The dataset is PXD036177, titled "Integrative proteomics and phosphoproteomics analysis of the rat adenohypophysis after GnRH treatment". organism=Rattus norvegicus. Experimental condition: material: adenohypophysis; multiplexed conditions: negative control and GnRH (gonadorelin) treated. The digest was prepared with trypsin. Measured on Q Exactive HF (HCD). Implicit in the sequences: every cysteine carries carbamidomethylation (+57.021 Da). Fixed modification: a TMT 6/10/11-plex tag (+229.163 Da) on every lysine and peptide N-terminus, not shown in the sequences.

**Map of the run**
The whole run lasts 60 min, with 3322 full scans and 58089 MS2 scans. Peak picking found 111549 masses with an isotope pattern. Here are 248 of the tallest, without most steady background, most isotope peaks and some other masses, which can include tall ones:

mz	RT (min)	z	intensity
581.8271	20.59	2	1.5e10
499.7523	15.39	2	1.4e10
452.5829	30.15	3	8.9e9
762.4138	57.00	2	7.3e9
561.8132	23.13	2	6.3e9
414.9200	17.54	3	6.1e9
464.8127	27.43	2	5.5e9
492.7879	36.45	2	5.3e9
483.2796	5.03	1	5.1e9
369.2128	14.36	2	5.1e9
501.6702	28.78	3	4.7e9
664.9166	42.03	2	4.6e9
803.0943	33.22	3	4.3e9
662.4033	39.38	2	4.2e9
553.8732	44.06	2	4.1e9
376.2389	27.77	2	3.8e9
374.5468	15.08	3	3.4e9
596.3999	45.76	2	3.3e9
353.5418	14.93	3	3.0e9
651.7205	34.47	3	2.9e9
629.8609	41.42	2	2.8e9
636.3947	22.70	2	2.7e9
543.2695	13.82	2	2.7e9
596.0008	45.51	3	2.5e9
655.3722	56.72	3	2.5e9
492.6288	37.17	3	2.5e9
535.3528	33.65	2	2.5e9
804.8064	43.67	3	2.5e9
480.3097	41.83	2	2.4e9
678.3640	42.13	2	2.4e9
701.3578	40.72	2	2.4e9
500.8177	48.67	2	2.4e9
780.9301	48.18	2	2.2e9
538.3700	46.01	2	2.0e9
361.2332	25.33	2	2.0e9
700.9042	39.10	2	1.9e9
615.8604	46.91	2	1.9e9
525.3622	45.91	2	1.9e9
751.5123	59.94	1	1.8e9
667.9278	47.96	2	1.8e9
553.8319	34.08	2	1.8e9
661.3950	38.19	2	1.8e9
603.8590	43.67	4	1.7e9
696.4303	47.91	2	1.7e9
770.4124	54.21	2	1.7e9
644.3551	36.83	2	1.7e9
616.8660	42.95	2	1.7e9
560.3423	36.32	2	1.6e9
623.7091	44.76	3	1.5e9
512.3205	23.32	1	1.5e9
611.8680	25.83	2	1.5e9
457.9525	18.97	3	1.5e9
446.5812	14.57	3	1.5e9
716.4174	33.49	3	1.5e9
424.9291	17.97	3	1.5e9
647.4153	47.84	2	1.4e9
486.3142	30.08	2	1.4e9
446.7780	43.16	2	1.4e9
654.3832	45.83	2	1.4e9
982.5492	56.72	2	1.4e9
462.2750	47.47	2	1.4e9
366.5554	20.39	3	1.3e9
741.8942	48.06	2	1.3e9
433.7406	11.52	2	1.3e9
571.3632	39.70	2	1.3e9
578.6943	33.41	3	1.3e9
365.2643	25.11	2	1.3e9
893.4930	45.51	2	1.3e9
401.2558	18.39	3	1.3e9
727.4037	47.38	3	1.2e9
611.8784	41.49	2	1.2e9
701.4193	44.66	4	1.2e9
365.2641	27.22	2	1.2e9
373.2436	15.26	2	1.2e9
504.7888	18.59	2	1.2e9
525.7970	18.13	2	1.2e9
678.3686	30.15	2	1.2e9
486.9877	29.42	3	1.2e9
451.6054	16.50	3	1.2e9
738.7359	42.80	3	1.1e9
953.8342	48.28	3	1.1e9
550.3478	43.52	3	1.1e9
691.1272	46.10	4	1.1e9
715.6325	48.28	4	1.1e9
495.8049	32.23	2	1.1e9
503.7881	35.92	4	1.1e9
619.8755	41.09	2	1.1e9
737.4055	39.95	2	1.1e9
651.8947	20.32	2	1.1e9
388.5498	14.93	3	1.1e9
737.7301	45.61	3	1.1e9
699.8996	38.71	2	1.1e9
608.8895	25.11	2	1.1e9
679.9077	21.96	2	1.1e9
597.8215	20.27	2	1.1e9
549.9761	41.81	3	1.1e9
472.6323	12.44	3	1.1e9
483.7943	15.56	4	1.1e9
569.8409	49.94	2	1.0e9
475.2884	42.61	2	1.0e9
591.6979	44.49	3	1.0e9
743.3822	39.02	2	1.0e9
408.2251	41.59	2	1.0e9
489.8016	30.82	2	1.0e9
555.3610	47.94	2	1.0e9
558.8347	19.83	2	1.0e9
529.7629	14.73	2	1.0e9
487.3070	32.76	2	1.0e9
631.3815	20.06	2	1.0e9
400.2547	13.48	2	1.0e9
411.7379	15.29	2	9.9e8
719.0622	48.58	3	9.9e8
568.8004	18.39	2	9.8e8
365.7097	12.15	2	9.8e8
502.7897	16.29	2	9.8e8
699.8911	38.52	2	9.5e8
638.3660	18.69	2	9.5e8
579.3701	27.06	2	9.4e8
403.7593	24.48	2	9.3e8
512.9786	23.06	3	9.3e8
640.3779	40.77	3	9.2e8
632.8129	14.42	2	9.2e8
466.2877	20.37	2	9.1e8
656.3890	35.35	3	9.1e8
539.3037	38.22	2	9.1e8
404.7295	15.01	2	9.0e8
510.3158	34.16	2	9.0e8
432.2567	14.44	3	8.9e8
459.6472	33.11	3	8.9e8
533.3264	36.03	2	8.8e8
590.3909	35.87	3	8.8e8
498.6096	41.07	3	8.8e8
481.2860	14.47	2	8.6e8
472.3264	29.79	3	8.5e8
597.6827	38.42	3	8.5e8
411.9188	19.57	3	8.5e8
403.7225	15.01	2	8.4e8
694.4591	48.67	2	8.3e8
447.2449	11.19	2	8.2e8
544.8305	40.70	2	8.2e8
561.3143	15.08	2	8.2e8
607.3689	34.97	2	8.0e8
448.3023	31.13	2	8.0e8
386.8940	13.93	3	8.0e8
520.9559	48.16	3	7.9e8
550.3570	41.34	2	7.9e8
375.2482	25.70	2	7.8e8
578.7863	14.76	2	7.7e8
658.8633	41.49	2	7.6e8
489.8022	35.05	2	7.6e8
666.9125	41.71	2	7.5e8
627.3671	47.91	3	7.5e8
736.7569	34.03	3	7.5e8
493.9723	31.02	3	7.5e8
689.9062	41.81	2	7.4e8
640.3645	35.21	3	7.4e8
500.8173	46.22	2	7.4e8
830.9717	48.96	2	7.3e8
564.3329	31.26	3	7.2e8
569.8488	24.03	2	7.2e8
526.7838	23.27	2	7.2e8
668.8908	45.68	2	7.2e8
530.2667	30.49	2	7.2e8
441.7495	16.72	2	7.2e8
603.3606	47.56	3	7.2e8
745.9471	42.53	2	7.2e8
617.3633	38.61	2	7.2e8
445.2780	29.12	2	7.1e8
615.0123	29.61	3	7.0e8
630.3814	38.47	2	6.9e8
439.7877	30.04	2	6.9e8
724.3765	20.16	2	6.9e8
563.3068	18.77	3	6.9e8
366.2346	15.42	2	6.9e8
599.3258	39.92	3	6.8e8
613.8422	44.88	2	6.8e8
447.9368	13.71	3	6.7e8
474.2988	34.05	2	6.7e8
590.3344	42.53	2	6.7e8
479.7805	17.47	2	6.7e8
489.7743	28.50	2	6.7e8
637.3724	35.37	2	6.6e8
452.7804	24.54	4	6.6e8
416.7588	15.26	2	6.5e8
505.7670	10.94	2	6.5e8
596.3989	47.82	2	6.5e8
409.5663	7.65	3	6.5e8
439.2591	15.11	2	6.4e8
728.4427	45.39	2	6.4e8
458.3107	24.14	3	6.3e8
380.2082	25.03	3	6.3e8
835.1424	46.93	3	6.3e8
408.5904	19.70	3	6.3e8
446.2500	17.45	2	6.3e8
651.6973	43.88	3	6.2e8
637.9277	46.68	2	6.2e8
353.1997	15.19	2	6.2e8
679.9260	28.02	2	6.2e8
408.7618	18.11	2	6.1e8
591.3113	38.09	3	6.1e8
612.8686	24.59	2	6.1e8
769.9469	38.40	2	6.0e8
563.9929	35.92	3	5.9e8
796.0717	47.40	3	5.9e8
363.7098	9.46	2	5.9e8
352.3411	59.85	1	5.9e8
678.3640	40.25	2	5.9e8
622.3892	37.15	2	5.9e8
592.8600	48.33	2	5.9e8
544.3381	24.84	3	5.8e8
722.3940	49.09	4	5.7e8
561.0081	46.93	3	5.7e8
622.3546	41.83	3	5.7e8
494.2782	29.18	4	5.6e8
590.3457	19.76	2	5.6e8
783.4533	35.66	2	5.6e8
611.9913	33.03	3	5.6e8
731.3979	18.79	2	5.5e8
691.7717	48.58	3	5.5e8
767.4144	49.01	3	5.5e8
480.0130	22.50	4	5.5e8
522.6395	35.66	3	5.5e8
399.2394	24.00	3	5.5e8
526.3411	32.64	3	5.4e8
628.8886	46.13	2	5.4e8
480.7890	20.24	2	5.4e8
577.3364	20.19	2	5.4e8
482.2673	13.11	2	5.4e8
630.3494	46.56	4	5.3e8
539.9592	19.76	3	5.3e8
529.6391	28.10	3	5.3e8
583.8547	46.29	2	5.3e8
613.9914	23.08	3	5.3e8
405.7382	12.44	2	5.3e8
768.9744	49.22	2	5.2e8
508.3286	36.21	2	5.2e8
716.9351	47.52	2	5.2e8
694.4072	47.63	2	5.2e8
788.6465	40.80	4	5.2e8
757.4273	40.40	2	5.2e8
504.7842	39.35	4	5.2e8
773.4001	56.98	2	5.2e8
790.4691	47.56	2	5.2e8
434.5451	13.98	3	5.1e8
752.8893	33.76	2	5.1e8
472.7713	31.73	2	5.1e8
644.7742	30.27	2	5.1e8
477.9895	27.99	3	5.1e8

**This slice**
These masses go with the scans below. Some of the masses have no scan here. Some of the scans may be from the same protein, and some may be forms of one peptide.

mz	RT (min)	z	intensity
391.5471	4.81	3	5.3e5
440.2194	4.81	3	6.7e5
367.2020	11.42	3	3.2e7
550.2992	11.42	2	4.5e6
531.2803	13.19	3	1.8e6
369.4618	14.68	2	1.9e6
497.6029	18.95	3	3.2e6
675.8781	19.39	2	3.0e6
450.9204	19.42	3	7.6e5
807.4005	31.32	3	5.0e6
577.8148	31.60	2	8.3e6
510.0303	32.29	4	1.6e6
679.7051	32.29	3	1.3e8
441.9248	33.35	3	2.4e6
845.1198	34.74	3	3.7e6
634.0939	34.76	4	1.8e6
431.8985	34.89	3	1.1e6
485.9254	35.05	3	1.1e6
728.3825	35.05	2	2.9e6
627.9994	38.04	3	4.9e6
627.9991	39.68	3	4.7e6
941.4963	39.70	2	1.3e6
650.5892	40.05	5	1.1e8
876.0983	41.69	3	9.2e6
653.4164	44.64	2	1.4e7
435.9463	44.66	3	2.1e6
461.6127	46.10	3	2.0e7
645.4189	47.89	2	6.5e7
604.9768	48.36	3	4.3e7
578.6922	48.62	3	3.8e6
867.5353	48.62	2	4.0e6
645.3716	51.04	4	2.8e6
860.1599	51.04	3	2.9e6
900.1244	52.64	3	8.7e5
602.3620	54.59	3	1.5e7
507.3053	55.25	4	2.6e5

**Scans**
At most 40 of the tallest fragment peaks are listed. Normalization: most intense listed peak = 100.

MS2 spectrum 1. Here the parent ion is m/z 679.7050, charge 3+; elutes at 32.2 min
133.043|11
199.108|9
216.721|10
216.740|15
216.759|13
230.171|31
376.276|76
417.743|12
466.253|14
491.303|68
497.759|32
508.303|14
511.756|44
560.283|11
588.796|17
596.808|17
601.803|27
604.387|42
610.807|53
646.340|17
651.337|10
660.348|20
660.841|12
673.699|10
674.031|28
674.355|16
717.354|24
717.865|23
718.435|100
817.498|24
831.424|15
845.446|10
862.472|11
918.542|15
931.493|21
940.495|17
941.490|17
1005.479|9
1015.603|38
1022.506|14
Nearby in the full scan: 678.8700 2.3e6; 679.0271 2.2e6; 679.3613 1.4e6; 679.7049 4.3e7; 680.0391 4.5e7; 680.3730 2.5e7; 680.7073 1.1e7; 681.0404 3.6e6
Assigned peaks: 376.276 (y_1), 491.303 (y_2), 604.387 (y_3), 718.435 (y_4), 817.498 (y_5), 918.542 (y_6), 1015.603 (y_7), 508.303 (y_7++), 862.472 (b_5), 1022.506 (b_6), 511.756 (b_6++), 560.283 (b_7++), 610.807 (b_8++), 660.348 (b_9++), 831.424 (b_12++), 845.446 (b_5-NH3), 1005.479 (b_6-NH3), 601.803 (b_8-H2O++), 651.337 (b_9-H2O++), 673.699 (precursor-H2O+++), 674.031 (precursor-NH3+++), 199.108 (internal PT), 133.043 (C(cam) immonium), 230.171 (whole tag)
Proposed sequence: RNQSFCPTVNLDK (confidence 99%)

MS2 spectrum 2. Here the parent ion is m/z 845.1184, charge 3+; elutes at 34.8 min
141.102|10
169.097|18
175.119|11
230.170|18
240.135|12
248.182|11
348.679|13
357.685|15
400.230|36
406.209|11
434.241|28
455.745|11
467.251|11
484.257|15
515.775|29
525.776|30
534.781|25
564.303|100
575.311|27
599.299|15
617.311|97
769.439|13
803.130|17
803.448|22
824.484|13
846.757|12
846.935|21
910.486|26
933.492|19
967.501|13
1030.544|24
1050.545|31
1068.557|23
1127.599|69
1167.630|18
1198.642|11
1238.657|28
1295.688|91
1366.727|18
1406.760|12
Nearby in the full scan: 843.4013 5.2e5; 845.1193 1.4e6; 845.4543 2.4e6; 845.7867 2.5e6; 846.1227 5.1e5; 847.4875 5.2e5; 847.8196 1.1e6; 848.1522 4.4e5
Assigned peaks: 175.119 (y_1), 400.230 (y_4), 933.492 (y_9), 467.251 (y_9++), 1030.544 (y_10), 515.775 (y_10++), 1127.599 (y_11), 564.303 (y_11++), 1198.642 (y_12), 1295.688 (y_13), 1366.727 (y_14), 617.311 (b_5), 910.486 (b_8), 967.501 (b_9), 1068.557 (b_10), 1167.630 (b_11), 1238.657 (b_12), 1406.760 (b_14), 599.299 (b_5-H2O), 1050.545 (b_10-H2O), 141.102 (internal AP-CO), 169.097 (internal AP), 240.135 (internal APA), 230.170 (whole tag)
Proposed sequence: GDGGTPPVGTVAPAPPPLAHDAPGR (confidence 99%)

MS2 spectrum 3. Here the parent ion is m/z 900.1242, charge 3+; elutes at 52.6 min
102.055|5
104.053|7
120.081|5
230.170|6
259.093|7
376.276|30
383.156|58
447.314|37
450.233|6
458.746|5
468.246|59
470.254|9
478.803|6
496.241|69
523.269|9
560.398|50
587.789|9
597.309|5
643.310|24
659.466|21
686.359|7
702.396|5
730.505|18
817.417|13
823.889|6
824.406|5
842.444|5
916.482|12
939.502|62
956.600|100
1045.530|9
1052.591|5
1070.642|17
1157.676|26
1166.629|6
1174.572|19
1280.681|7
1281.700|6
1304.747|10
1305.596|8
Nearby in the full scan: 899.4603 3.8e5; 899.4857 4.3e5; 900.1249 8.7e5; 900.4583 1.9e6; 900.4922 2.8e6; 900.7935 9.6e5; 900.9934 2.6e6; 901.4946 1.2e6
Assigned peaks: 686.359 (y_6), 842.444 (y_8), 939.502 (y_9), 470.254 (y_9++), 1052.591 (y_10), 1166.629 (y_11), 1280.681 (y_12), 702.396 (b_4), 817.417 (b_5), 916.482 (b_6), 1045.530 (b_7), 1174.572 (b_8), 1305.596 (b_9), 102.055 (E immonium), 104.053 (M immonium), 230.170 (whole tag)
Proposed sequence: ETIEDVEEMLNNLPGVTSVHSR (confidence 99%)

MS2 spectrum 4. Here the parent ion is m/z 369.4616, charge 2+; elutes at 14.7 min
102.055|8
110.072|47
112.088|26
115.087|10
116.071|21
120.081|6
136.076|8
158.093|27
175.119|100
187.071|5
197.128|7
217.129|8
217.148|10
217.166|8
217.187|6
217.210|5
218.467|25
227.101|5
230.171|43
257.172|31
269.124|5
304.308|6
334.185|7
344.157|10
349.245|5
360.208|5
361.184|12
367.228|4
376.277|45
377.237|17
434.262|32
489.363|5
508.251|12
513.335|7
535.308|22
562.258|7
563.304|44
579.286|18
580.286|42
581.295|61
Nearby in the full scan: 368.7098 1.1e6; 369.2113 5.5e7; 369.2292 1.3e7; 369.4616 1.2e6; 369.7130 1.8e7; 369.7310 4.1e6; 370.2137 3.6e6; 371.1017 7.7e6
Assigned peaks: no assignments
Proposed sequence: not identified

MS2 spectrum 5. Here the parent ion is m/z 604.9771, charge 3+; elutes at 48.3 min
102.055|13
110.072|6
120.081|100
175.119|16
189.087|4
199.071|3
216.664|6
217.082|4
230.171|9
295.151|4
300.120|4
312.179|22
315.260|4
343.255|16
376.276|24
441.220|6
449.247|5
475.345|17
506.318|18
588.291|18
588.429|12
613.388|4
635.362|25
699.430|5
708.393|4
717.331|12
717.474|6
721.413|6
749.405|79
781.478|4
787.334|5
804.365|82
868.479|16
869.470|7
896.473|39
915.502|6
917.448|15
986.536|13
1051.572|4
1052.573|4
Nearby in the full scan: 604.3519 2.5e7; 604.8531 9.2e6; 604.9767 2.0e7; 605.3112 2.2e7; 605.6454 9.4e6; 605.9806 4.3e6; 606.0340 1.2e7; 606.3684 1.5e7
Assigned peaks: 175.119 (y_1), 312.179 (y_2), 441.220 (y_3), 588.291 (y_4), 717.331 (y_5), 804.365 (y_6), 917.448 (y_7), 343.255 (b_1), 506.318 (b_2), 635.362 (b_3), 749.405 (b_4), 896.473 (b_5), 295.151 (y_2-NH3), 787.334 (y_6-NH3), 315.260 (a_1), 721.413 (a_4), 868.479 (a_5), 189.087 (internal SE-CO), 199.071 (internal SE-H2O), 217.082 (internal SE), 102.055 (E immonium), 110.072 (H immonium), 120.081 (F immonium), 230.171 (whole tag)
Proposed sequence: LYENFISEFEHR (confidence 99%)

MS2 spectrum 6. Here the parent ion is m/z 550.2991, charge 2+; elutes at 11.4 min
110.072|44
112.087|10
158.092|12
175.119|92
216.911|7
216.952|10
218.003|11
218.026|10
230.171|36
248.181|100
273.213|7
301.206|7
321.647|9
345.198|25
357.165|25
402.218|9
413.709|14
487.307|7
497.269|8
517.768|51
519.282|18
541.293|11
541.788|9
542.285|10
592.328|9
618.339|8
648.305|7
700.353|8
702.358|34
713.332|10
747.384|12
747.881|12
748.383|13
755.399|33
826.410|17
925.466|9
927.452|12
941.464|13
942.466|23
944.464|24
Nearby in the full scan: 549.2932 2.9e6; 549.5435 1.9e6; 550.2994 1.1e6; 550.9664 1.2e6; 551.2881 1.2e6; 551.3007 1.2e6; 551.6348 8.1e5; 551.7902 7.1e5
Assigned peaks: 175.119 (y_1), 618.339 (y_5), 755.399 (y_6), 345.198 (b_1), 713.332 (b_4), 357.165 (b_4++), 826.410 (b_5), 413.709 (b_5++), 925.466 (b_6), 158.092 (y_1-NH3), 541.293 (precursor-H2O++), 541.788 (precursor-NH3++), 110.072 (H immonium), 112.087 (R-NH3 immonium), 230.171 (whole tag), 542.285 (precursor-NH3++ isotope)
Proposed sequence: DHCALVR (confidence 99%)

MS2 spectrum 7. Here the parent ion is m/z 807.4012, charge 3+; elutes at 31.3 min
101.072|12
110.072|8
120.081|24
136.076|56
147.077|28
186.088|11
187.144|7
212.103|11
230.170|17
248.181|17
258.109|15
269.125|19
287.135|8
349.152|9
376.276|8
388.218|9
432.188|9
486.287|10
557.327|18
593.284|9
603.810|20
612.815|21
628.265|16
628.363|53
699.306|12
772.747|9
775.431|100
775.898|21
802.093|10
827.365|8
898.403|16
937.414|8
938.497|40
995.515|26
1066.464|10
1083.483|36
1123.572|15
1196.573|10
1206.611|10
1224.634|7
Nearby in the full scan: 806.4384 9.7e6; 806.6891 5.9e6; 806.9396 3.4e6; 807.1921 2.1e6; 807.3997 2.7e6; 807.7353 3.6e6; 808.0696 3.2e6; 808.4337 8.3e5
Assigned peaks: 147.077 (y_1), 628.265 (y_5), 699.306 (y_6), 827.365 (y_7), 898.403 (y_8), 1083.483 (y_10), 1196.573 (y_11), 486.287 (b_2), 557.327 (b_3), 628.363 (b_4), 775.431 (b_5), 938.497 (b_6), 995.515 (b_7), 1123.572 (b_8), 1224.634 (b_9), 258.109 (y_2-H2O), 1066.464 (y_10-NH3), 1206.611 (b_9-H2O), 186.088 (internal GQ), 269.125 (internal GQT-H2O), 287.135 (internal GQT), 349.152 (internal YGQ), 101.072 (Q immonium), 110.072 (H immonium), 120.081 (F immonium), 136.076 (Y immonium), 230.170 (whole tag)
Proposed sequence: QQAAFYGQTLGQAQAHSQEQ (confidence 99%)

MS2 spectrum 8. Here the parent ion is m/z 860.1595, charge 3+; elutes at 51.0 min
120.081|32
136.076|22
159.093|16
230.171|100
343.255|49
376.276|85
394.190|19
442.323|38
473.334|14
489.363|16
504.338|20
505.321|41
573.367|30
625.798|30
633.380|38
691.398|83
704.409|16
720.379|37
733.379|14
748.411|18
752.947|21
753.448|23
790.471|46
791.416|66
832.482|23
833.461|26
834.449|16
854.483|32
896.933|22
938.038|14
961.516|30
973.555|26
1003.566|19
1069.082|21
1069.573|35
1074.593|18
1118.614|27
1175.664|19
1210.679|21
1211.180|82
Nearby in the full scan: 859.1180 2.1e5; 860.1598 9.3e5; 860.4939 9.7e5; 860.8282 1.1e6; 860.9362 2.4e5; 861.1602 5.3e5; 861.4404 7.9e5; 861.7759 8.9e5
Assigned peaks: 376.276 (y_1), 504.338 (y_2), 633.380 (y_3), 748.411 (y_4), 752.947 (y_9++), 938.038 (y_12++), 1003.566 (y_13++), 1069.082 (y_14++), 1118.614 (y_15++), 343.255 (b_1), 442.323 (b_2), 573.367 (b_3), 704.409 (b_4), 833.461 (b_5), 961.516 (b_6), 1074.593 (b_7), 973.555 (b_13++), 854.483 (precursor-NH3+++), 230.171 (whole tag), 753.448 (y_9++ isotope)
Proposed sequence: LVMMEQIAQSLKDEQK (confidence 99%)

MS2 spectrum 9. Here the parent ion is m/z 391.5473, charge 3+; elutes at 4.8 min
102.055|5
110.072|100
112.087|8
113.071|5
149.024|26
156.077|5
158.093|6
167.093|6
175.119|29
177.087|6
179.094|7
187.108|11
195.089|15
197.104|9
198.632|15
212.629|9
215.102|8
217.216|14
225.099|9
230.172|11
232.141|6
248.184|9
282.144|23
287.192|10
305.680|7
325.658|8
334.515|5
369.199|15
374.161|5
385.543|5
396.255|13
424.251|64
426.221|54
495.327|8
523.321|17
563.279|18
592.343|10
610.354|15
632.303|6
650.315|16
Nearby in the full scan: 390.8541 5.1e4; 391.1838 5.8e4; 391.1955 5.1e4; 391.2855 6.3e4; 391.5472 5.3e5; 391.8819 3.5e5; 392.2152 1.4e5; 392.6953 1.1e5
Assigned peaks: 175.119 (y_1), 232.141 (y_2), 369.199 (y_3), 426.221 (y_4), 563.279 (y_5), 282.144 (y_5++), 650.315 (y_6), 325.658 (y_6++), 287.192 (b_1), 424.251 (b_2), 212.629 (b_2++), 523.321 (b_3), 610.354 (b_4), 305.680 (b_4++), 158.093 (y_1-NH3), 632.303 (y_6-H2O), 592.343 (b_4-H2O), 396.255 (a_2), 495.327 (a_3), 385.543 (precursor-H2O+++), 167.093 (internal HG-CO), 187.108 (internal VS), 195.089 (internal HG), 197.104 (internal SH-CO), 225.099 (internal SH), 110.072 (H immonium), 112.087 (R-NH3 immonium), 230.172 (whole tag)
Proposed sequence: GHVSHGHGR (confidence 99%)

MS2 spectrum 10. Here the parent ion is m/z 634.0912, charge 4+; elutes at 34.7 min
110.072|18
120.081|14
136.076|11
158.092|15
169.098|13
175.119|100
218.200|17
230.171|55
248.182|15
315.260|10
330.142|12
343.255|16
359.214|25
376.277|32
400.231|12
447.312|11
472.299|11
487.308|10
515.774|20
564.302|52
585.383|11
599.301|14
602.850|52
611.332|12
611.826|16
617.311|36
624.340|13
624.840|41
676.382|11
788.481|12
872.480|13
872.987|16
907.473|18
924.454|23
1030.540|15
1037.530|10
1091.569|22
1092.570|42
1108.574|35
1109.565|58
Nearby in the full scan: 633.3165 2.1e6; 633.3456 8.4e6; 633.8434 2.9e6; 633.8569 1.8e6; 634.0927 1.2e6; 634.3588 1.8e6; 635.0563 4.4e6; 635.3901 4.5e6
The same neutral mass as scan 2, at another charge and at about the same time. The peaks in common include that scan's b_5, y_1, y_4, y_10, y_10++ and y_11++.
Assigned peaks: 175.119 (y_1), 400.231 (y_4), 1030.540 (y_10), 515.774 (y_10++), 564.302 (y_11++), 617.311 (b_5), 158.092 (y_1-NH3), 599.301 (b_5-H2O), 110.072 (H immonium), 230.171 (whole tag)
Proposed sequence: GDGGTPPVGTVAPAPPPLAHDAPGR (confidence 60%); else another sequence or form (confidence 40%)

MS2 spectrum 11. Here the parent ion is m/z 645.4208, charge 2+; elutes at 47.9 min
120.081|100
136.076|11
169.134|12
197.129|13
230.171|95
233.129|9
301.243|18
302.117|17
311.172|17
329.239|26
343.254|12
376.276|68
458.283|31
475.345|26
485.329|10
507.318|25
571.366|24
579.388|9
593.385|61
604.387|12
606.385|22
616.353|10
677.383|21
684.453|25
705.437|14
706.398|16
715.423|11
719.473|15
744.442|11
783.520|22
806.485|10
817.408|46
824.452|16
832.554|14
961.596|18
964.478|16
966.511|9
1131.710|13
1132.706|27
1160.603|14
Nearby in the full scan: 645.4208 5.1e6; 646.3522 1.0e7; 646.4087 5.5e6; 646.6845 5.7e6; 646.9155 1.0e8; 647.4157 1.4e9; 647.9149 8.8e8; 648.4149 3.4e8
Assigned peaks: 376.276 (y_1), 507.318 (y_2), 606.385 (y_3), 719.473 (y_4), 832.554 (y_5), 961.596 (y_6), 329.239 (b_1), 458.283 (b_2), 571.366 (b_3), 684.453 (b_4), 783.520 (b_5), 301.243 (a_1), 230.171 (whole tag)
Proposed sequence: VELLVMK (confidence 99%)
Apparently also in the isolation window: VETGVLKPGM[Oxidation]VVTFAPVNVTTEVK (5+, m/z 644.58): 475.345 (y_2), 604.387 (y_3), 616.353 (b_4), 705.437 (y_4), 715.423 (b_5), 806.485 (y_5)

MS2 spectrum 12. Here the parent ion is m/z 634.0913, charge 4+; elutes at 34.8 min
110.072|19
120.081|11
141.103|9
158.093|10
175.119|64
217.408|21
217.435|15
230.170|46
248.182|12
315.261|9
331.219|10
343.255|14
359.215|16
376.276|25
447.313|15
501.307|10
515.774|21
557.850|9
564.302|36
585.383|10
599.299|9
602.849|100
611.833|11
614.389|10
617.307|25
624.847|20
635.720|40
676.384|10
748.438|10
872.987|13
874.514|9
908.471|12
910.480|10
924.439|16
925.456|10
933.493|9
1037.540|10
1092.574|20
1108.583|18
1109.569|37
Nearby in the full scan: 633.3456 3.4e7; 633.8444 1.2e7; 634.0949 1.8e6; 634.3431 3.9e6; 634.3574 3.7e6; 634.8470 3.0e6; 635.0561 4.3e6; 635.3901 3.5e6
The same neutral mass as scan 2, at another charge and at about the same time. Shared peaks include scan 2's b_5, b_8, y_1, y_9, y_10++ and y_11++.
Assigned peaks: 175.119 (y_1), 933.493 (y_9), 515.774 (y_10++), 564.302 (y_11++), 617.307 (b_5), 910.480 (b_8), 158.093 (y_1-NH3), 1109.569 (y_11-H2O), 599.299 (b_5-H2O), 110.072 (H immonium), 230.170 (whole tag)
Proposed sequence: GDGGTPPVGTVAPAPPPLAHDAPGR (confidence 90%)

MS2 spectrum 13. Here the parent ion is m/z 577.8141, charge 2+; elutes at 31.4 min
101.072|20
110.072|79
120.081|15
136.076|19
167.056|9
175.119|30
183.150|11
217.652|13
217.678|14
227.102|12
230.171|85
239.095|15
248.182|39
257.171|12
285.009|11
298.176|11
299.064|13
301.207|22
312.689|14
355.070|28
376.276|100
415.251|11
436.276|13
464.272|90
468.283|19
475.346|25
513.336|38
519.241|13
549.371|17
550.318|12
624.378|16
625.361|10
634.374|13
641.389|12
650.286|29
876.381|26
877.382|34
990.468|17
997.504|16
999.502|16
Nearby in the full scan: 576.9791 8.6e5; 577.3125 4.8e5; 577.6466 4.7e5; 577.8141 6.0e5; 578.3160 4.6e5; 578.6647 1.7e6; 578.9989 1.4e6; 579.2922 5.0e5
Assigned peaks: 175.119 (y_1), 464.272 (b_2), 634.374 (b_4), 436.276 (a_2), 120.081 (F immonium), 230.171 (whole tag)
Proposed sequence: FSGIVCSR (confidence 45%); else another sequence or form (confidence 55%)

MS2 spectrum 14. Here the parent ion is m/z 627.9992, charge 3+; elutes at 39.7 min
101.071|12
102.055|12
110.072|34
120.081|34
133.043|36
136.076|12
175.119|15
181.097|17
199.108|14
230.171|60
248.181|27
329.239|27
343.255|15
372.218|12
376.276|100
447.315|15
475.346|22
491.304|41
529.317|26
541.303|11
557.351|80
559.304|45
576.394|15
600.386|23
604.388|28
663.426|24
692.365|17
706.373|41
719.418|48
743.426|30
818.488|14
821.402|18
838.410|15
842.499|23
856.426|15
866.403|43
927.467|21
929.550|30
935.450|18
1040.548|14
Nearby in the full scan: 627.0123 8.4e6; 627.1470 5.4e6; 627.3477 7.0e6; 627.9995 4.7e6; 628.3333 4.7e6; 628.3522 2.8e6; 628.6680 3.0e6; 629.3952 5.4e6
Against scan 1, this peptide measures about 155.12 Da lighter. The peaks in common include scan 1's y_1, y_2 and y_3.
Assigned peaks: 376.276 (y_1), 491.304 (y_2), 604.388 (y_3), 719.418 (y_4), 818.488 (y_5), 559.304 (b_3), 706.373 (b_4), 866.403 (b_5), 838.410 (a_5), 101.071 (Q immonium), 120.081 (F immonium), 133.043 (C(cam) immonium), 230.171 (whole tag)
Proposed sequence: NQSFCPTVN[Deamidated]LDK (confidence 99%)

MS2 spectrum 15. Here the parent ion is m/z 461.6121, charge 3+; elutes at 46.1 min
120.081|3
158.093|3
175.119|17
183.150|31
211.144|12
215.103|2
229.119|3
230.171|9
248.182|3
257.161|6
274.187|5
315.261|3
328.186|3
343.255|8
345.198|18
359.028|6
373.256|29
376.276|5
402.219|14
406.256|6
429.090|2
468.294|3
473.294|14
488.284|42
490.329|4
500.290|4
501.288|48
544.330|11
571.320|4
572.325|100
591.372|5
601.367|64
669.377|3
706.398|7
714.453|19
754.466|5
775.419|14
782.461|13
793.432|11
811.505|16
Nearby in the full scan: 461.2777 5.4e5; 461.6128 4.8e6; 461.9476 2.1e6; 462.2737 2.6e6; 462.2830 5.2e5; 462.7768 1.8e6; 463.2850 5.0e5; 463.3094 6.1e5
Assigned peaks: 175.119 (y_1), 274.187 (y_2), 373.256 (y_3), 488.284 (y_4), 601.367 (y_5), 714.453 (y_6), 811.505 (y_7), 406.256 (y_7++), 345.198 (b_1), 402.219 (b_2), 501.288 (b_3), 572.325 (b_4), 669.377 (b_5), 782.461 (b_6), 158.093 (y_1-NH3), 257.161 (y_2-NH3), 473.294 (a_3), 544.330 (a_4), 754.466 (a_6), 183.150 (internal PI-CO), 211.144 (internal PI), 215.103 (internal DV), 229.119 (internal ID), 328.186 (internal IDV), 230.171 (whole tag)
Proposed sequence: N[Deamidated]GVAPIIDVVR (confidence 99%)

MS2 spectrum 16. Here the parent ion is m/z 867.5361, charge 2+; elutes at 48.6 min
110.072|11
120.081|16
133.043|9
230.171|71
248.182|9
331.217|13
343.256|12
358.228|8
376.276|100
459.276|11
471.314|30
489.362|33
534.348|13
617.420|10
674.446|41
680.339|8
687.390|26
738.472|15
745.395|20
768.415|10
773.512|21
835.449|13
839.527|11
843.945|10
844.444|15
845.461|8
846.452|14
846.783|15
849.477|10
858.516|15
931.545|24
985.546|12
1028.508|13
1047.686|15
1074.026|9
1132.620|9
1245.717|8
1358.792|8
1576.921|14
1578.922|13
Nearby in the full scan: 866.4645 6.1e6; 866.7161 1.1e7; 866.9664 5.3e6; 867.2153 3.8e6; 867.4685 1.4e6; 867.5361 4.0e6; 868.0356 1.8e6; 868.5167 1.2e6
Assigned peaks: 376.276 (y_1), 489.362 (y_2), 1047.686 (y_7), 331.217 (b_1), 459.276 (b_2), 687.390 (b_4), 985.546 (b_7), 1132.620 (b_8), 1245.717 (b_9), 1358.792 (b_10), 858.516 (precursor-H2O++), 120.081 (F immonium), 230.171 (whole tag)
Proposed sequence: TQIDGQLFLIK (confidence 99%)

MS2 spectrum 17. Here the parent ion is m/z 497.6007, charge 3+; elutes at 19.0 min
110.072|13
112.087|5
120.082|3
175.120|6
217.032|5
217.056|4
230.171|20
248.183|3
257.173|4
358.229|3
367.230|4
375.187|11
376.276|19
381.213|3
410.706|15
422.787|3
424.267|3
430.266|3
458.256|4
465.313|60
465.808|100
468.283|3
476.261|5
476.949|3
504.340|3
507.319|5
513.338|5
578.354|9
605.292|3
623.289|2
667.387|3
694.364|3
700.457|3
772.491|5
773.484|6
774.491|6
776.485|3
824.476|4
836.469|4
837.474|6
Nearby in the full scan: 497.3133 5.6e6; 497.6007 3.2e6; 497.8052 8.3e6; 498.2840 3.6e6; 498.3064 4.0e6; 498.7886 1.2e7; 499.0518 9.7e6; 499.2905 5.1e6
Assigned peaks: 376.276 (y_1), 513.338 (y_2), 257.173 (y_2++), 458.256 (b_2), 605.292 (b_3), 430.266 (a_2), 110.072 (H immonium), 120.082 (F immonium), 230.171 (whole tag)
Proposed sequence: NNM[Oxidation]PEFHK (confidence 90%)

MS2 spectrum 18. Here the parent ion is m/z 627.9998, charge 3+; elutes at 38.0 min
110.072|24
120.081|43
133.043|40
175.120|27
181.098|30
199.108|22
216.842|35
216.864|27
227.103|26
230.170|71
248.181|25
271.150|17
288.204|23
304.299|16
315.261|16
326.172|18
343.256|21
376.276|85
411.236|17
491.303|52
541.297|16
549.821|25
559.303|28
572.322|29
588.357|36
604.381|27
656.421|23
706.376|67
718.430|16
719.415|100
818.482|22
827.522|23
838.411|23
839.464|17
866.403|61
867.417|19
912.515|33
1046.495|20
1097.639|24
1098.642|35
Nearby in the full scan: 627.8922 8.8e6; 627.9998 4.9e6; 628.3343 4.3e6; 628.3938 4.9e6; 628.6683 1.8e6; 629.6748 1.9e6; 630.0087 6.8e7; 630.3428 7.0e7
The same precursor as scan 14, but 2 min earlier. Shared peaks include that scan's b_3, b_4, b_5, y_1, y_2, y_3, y_4 and y_5.
Assigned peaks: 376.276 (y_1), 491.303 (y_2), 604.381 (y_3), 719.415 (y_4), 818.482 (y_5), 559.303 (b_3), 706.376 (b_4), 866.403 (b_5), 541.297 (b_3-H2O), 1046.495 (b_7-H2O), 838.411 (a_5), 181.098 (internal PT-H2O), 199.108 (internal PT), 120.081 (F immonium), 133.043 (C(cam) immonium), 230.170 (whole tag)
Proposed sequence: NQSFCPTVN[Deamidated]LDK (confidence 98%)

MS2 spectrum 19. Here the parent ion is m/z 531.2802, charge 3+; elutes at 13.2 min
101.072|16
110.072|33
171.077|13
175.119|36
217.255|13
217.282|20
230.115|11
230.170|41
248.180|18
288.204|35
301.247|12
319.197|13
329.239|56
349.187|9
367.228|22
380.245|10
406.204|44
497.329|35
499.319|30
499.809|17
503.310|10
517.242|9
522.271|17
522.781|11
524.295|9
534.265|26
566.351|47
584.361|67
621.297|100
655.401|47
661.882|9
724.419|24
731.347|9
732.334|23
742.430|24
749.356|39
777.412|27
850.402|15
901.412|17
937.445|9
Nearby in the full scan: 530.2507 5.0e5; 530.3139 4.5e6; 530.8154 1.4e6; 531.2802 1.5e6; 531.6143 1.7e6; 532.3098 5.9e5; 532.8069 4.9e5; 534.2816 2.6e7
Assigned peaks: 175.119 (y_1), 349.187 (y_3), 406.204 (y_4), 534.265 (y_5), 621.297 (y_6), 749.356 (y_7), 850.402 (y_8), 937.445 (y_9), 329.239 (b_1), 497.329 (b_3), 584.361 (b_4), 655.401 (b_5), 742.430 (b_6), 517.242 (y_5-NH3), 731.347 (y_7-H2O), 732.334 (y_7-NH3), 566.351 (b_4-H2O), 724.419 (b_6-H2O), 301.247 (a_1), 230.115 (internal TQ), 101.072 (Q immonium), 230.170 (whole tag)
Proposed sequence: VPASASTQSQGSSR (confidence 99%)

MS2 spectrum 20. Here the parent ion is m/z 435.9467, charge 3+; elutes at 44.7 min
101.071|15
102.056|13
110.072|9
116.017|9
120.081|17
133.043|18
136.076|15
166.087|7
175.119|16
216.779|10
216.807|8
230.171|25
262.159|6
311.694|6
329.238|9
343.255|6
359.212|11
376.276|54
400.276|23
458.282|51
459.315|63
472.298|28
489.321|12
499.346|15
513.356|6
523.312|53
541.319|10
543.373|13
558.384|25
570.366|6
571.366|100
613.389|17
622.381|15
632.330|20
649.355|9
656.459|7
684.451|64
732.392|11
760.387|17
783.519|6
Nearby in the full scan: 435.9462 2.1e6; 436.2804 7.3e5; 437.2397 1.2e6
Compared with scan 11, this peptide measures about 15.99 Da heavier. The peaks in common include scan 11's b_1, b_2, b_3, b_4, b_5 and y_1. Shifted by that mass: that scan's y_2 to 523.312, y_3 to 622.381.
Assigned peaks: 376.276 (y_1), 523.312 (y_2), 262.159 (y_2++), 622.381 (y_3), 311.694 (y_3++), 329.238 (b_1), 458.282 (b_2), 571.366 (b_3), 684.451 (b_4), 783.519 (b_5), 459.315 (y_2-CH4SO), 558.384 (y_3-CH4SO), 543.373 (a_3), 656.459 (a_4), 102.056 (E immonium), 230.171 (whole tag)
Proposed sequence: VELLVM[Oxidation]K (confidence 99%)

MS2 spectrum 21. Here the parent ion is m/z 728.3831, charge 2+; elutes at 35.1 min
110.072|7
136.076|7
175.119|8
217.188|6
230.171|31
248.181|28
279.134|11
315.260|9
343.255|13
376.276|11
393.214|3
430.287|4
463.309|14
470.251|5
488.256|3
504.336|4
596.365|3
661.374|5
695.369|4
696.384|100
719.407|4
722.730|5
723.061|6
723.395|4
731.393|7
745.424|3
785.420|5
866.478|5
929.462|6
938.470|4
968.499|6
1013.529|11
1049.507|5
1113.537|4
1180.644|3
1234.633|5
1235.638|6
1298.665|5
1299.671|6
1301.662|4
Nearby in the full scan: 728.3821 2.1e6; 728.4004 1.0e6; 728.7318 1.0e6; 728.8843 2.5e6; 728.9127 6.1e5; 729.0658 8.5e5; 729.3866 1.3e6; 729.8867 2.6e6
Assigned peaks: 376.276 (y_1), 463.309 (y_2), 343.255 (b_1), 430.287 (b_2), 731.393 (b_4), 661.374 (y_4-CH4SO), 1049.507 (y_7-CH4SO), 929.462 (b_6-CH4SO), 315.260 (a_1), 696.384 (precursor-CH4SO++), 230.171 (whole tag)
Proposed sequence: ISWDM[Oxidation]DSK (confidence 99%)

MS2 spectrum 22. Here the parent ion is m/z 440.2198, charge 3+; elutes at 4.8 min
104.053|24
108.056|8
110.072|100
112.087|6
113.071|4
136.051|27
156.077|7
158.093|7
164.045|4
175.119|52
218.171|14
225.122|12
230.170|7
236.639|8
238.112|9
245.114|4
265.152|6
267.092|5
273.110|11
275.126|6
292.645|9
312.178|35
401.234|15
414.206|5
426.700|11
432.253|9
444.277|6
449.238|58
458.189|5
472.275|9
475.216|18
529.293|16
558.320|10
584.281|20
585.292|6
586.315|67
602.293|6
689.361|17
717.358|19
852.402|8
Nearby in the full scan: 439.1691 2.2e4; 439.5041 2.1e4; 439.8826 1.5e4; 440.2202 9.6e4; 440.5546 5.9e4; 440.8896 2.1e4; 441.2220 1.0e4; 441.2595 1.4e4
Assigned peaks: 175.119 (y_1), 312.178 (y_2), 449.238 (y_3), 225.122 (y_3++), 602.293 (y_4), 401.234 (b_2), 472.275 (b_3), 529.293 (b_4), 586.315 (b_5), 717.358 (b_6), 158.093 (y_1-NH3), 584.281 (y_4-H2O), 852.402 (b_7-H2O), 426.700 (b_7-H2O++), 444.277 (a_3), 558.320 (a_5), 689.361 (a_6), 275.126 (internal HH), 104.053 (M immonium), 110.072 (H immonium), 112.087 (R-NH3 immonium), 230.170 (whole tag)
Proposed sequence: GNAGGMH[Oxidation]HHR (confidence 65%); else GNAGGM[Oxidation]HHHR (confidence 35%)
Positional isomers that this scan does not fully resolve.

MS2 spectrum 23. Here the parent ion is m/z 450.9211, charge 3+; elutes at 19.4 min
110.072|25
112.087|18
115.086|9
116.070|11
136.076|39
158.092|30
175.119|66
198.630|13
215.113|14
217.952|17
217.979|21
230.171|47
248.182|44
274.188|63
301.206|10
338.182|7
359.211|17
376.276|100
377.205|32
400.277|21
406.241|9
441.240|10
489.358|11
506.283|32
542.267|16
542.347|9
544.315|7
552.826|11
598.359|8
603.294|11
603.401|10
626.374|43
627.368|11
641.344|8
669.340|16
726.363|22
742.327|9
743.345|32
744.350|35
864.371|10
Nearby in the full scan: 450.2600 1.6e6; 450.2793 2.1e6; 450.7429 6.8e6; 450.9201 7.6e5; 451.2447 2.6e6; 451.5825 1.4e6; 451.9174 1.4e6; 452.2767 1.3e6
Assigned peaks: 376.276 (y_1), 542.347 (b_3), 230.171 (whole tag)
Proposed sequence: IQAESGCK (confidence 50%); else another sequence or form (confidence 50%)

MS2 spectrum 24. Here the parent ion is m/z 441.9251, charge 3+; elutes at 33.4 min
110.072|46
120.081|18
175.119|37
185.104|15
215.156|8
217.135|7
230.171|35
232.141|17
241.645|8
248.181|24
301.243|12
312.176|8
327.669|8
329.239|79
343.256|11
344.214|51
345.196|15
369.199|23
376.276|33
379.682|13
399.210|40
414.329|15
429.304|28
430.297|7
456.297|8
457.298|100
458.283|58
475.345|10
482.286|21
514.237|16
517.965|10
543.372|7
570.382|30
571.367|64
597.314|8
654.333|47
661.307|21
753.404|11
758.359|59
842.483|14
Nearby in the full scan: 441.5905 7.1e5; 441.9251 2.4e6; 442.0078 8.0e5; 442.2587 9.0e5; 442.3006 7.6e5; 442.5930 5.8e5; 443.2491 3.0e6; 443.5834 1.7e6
Assigned peaks: 175.119 (y_1), 232.141 (y_2), 369.199 (y_3), 185.104 (y_3++), 482.286 (y_4), 241.645 (y_4++), 597.314 (y_5), 654.333 (y_6), 327.669 (y_6++), 753.404 (y_7), 345.196 (b_1), 458.283 (b_2), 571.367 (b_3), 842.483 (b_6), 543.372 (a_3), 110.072 (H immonium), 230.171 (whole tag)
Proposed sequence: DLLVGDLHGR (confidence 99%)

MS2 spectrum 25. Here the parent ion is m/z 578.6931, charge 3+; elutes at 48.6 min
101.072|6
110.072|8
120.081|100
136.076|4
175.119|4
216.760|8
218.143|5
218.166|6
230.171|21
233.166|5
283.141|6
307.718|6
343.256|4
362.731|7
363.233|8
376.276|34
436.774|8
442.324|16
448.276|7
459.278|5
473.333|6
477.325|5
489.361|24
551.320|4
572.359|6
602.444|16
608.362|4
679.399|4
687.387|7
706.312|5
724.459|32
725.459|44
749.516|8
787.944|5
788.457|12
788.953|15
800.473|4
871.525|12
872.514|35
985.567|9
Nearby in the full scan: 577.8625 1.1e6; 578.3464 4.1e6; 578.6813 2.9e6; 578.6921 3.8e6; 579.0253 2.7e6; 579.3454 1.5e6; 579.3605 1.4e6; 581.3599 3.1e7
Same neutral mass as scan 16, at another charge and at about the same time. The peaks in common include scan 16's b_2, b_4, y_1 and y_2.
Assigned peaks: 376.276 (y_1), 489.361 (y_2), 602.444 (y_3), 749.516 (y_4), 459.278 (b_2), 572.359 (b_3), 687.387 (b_4), 101.072 (Q immonium), 120.081 (F immonium), 230.171 (whole tag)
Proposed sequence: TQIDGQLFLIK (confidence 99%)

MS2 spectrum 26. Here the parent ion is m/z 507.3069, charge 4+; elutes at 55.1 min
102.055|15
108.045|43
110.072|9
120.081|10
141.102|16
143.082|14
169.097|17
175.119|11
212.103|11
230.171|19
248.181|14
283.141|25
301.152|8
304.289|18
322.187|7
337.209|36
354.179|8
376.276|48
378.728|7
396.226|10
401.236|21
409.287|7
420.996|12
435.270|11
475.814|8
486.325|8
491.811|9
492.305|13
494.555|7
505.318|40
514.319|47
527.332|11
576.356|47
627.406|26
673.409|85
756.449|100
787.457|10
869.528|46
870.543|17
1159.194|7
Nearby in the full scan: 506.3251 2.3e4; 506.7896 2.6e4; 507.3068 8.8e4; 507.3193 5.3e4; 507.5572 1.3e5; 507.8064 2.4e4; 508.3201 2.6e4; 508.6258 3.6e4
Assigned peaks: 376.276 (y_1), 505.318 (y_2), 576.356 (y_3), 673.409 (y_4), 337.209 (y_4++), 401.236 (b_2), 514.319 (b_3), 627.406 (b_4), 756.449 (b_5), 869.528 (b_6), 486.325 (a_3), 141.102 (internal AP-CO), 143.082 (internal AA), 169.097 (internal AP), 301.152 (internal AAAS), 102.055 (E immonium), 230.171 (whole tag)
Proposed sequence: GNLLELLAAASAPAEK (confidence 99%)

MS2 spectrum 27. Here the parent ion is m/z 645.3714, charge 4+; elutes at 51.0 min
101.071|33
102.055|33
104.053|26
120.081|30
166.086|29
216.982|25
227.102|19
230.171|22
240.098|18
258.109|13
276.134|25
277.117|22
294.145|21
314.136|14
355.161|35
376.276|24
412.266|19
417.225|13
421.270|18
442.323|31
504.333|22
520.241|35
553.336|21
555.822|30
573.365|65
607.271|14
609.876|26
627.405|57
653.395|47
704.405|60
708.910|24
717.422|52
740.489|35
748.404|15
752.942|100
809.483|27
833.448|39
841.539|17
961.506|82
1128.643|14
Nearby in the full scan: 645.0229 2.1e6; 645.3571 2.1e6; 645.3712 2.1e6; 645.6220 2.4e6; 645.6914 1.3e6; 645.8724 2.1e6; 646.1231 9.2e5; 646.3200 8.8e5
Same neutral mass as scan 8, at another charge and at about the same time. Shared peaks include scan 8's b_3, b_4, b_5, b_6, y_1, y_2, y_4 and y_9++.
Assigned peaks: 376.276 (y_1), 504.333 (y_2), 748.404 (y_4), 553.336 (y_5++), 609.876 (y_6++), 653.395 (y_7++), 717.422 (y_8++), 752.942 (y_9++), 809.483 (y_10++), 442.323 (b_2), 573.365 (b_3), 704.405 (b_4), 833.448 (b_5), 961.506 (b_6), 708.910 (y_8-NH3++), 240.098 (internal EQ-H2O), 258.109 (internal EQ), 101.071 (Q immonium), 102.055 (E immonium), 104.053 (M immonium), 230.171 (whole tag)
Proposed sequence: LVMMEQIAQSLKDEQK (confidence 99%)

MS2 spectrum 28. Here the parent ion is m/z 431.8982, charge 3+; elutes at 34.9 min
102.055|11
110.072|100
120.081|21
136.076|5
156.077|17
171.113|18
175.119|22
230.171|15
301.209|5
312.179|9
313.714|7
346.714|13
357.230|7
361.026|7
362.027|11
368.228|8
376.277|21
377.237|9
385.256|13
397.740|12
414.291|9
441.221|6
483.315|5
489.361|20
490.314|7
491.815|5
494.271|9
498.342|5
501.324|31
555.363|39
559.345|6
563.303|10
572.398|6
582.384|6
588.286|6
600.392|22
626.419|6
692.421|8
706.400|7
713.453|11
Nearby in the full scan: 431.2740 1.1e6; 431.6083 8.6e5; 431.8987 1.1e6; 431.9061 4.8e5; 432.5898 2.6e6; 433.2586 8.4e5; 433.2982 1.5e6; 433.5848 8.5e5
Compared with scan 5, this peptide measures about 519.24 Da lighter. The peaks in common include that scan's y_1, y_2, y_3 and y_4. Moved by the same mass: that scan's b_5 to 377.237 (b_1 here).
Assigned peaks: 175.119 (y_1), 312.179 (y_2), 441.221 (y_3), 588.286 (y_4), 377.237 (b_1), 490.314 (b_2), 706.400 (b_4), 559.345 (b_3-H2O), 102.055 (E immonium), 110.072 (H immonium), 120.081 (F immonium), 230.171 (whole tag)
Proposed sequence: FISEFEHR (confidence 99%)

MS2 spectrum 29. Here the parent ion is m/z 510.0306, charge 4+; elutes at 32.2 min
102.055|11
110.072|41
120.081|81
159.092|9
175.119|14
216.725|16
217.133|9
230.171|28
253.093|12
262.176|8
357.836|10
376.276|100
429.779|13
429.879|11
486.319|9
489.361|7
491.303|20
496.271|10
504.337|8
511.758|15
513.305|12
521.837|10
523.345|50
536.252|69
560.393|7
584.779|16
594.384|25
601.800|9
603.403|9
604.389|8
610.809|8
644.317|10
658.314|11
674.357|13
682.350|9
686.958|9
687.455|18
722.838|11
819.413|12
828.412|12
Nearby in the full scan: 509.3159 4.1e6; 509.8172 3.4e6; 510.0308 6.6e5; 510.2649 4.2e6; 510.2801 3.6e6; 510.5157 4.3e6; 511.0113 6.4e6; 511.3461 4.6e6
The same neutral mass as scan 1, in a different charge state and at about the same time. Shared peaks include that scan's b_6++, b_8++, y_1, y_2 and y_3.
Assigned peaks: 376.276 (y_1), 491.303 (y_2), 604.389 (y_3), 511.758 (b_6++), 610.809 (b_8++), 601.800 (b_8-H2O++), 120.081 (F immonium), 230.171 (whole tag)
Proposed sequence: RNQSFCPTVNLDK (confidence 90%)

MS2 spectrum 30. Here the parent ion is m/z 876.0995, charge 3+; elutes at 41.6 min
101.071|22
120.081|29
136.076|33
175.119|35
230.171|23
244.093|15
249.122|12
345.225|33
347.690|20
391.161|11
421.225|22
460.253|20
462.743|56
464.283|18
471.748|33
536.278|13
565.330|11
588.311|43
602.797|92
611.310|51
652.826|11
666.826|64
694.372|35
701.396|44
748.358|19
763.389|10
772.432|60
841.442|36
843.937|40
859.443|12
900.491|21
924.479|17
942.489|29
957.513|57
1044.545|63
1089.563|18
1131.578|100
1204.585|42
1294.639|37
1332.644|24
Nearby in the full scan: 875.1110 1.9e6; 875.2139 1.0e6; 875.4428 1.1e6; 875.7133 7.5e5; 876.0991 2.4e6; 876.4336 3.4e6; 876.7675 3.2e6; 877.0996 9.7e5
Assigned peaks: 175.119 (y_1), 345.225 (y_3), 460.253 (y_4), 588.311 (y_5), 701.396 (y_6), 772.432 (y_7), 900.491 (y_8), 957.513 (y_9), 1044.545 (y_10), 1131.578 (y_11), 1294.639 (y_12), 464.283 (b_2), 565.330 (b_3), 694.372 (b_4), 347.690 (b_4++), 841.442 (b_5), 421.225 (b_5++), 942.489 (b_6), 471.748 (b_6++), 1089.563 (b_7), 1204.585 (b_8), 602.797 (b_8++), 1332.644 (b_9), 666.826 (b_9++), 748.358 (b_10++), 924.479 (b_6-H2O), 462.743 (b_6-H2O++), 536.278 (b_7-H2O++), 244.093 (internal DQ), 249.122 (internal FT), 391.161 (internal FDQ), 101.071 (Q immonium), 120.081 (F immonium), 136.076 (Y immonium), 230.171 (whole tag)
Proposed sequence: PHTEFTFDQYSSGQAIQDAVR (confidence 99%)

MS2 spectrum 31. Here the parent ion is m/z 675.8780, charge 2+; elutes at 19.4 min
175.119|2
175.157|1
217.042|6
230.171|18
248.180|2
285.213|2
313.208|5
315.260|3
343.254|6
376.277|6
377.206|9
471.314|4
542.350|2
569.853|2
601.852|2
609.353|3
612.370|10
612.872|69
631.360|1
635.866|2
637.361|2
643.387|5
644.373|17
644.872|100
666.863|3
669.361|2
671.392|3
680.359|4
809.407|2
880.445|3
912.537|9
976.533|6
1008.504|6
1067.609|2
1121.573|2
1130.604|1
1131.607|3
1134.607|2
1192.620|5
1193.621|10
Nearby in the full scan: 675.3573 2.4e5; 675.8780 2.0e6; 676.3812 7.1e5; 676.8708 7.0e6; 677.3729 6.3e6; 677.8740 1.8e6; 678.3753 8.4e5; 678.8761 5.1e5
Assigned peaks: 376.277 (y_1), 680.359 (y_4), 809.407 (y_5), 880.445 (y_6), 1008.504 (y_7), 343.254 (b_1), 471.314 (b_2), 542.350 (b_3), 671.392 (b_4), 315.260 (a_1), 666.863 (precursor-H2O++), 230.171 (whole tag)
Proposed sequence: IQAESGCK (confidence 90%)

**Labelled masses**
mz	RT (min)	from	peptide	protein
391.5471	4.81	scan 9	GHVSHGHGR	Rpl27a
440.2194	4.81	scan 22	GNAGGMH[Oxidation]HHR (site uncertain)	Rpl27a
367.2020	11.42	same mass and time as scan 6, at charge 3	DHCALVR	Cog3
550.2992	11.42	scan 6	DHCALVR	Cog3
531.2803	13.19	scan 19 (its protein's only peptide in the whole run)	VPASASTQSQGSSR	Tmem176a (rests on one peptide)
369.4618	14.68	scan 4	unknown	-
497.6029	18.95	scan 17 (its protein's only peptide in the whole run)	NNM[Oxidation]PEFHK	Cfap418 (rests on one peptide)
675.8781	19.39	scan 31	IQAESGCK	Fubp3
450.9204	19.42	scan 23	IQAESGCK (uncertain)	Fubp3, if the peptide is right
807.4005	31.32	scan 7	QQAAFYGQTLGQAQAHSQEQ	a variant or close relative of Fubp3
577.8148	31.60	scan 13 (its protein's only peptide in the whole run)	FSGIVCSR (only a guess)	Aacs, if the peptide is right (rests on one peptide)
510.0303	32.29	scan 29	RNQSFCPTVNLDK	Rpl27a
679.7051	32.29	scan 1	RNQSFCPTVNLDK	Rpl27a
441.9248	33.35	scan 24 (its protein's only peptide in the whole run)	DLLVGDLHGR	Lrp2 (rests on one peptide)
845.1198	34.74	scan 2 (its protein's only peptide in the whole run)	GDGGTPPVGTVAPAPPPLAHDAPGR	Ehmt2 (rests on one peptide)
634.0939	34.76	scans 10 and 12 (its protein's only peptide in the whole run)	GDGGTPPVGTVAPAPPPLAHDAPGR	Ehmt2 (rests on one peptide)
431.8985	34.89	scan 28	FISEFEHR	Psmd13
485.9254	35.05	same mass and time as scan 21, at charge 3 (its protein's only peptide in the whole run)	ISWDM[Oxidation]DSK	Phyhipl (rests on one peptide)
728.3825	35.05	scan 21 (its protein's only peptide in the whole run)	ISWDM[Oxidation]DSK	Phyhipl (rests on one peptide)
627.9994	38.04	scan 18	NQSFCPTVN[Deamidated]LDK	Rpl27a
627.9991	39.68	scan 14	NQSFCPTVN[Deamidated]LDK	Rpl27a
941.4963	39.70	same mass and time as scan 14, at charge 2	NQSFCPTVN[Deamidated]LDK	Rpl27a
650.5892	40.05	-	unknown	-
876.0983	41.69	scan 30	PHTEFTFDQYSSGQAIQDAVR	Vwa1
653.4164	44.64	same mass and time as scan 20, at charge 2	VELLVM[Oxidation]K	Psmd13
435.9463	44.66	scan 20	VELLVM[Oxidation]K	Psmd13
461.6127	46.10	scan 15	N[Deamidated]GVAPIIDVVR	Rpl27a
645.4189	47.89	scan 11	VELLVMK	Psmd13
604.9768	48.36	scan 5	LYENFISEFEHR	Psmd13
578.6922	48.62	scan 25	TQIDGQLFLIK	Cog3
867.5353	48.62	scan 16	TQIDGQLFLIK	Cog3
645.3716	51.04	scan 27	LVMMEQIAQSLKDEQK	Cog3
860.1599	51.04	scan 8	LVMMEQIAQSLKDEQK	Cog3
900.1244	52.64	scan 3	ETIEDVEEMLNNLPGVTSVHSR	Psmd13
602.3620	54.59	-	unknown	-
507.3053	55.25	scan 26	GNLLELLAAASAPAEK	Vwa1

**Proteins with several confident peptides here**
- Scans 1, 9, 14, 15, 18, 22 and 29: 5 peptides of Large ribosomal subunit protein uL15 (Rpl27a, P18445). These scans cover residues 13-21, 33-42, 65-77 and 95-105 of its 148 residues.
- Scans 3, 5, 11, 20 and 28: 4 peptides of 26S proteasome non-ATPase regulatory subunit 13 (Psmd13, B0BN93). These scans cover residues 59-70, 133-154 and 307-313 of its 376 residues.
- Scans 6, 8, 16, 25 and 27: 3 peptides of Conserved oligomeric Golgi complex subunit 3 (Cog3, A0ABK0LEZ8). These scans cover residues 427-433, 558-573 and 670-680 of its 887 residues.
- Scans 7 and 31: 2 peptides of Far upstream element binding protein 3 (Fubp3, G3V829) or of its close relatives. Scan 23 may belong here too.
- Scans 26 and 30: 2 peptides of von Willebrand factor A domain-containing protein 1 (Vwa1, Q642A6). These scans cover residues 82-102 and 173-188 of its 415 residues.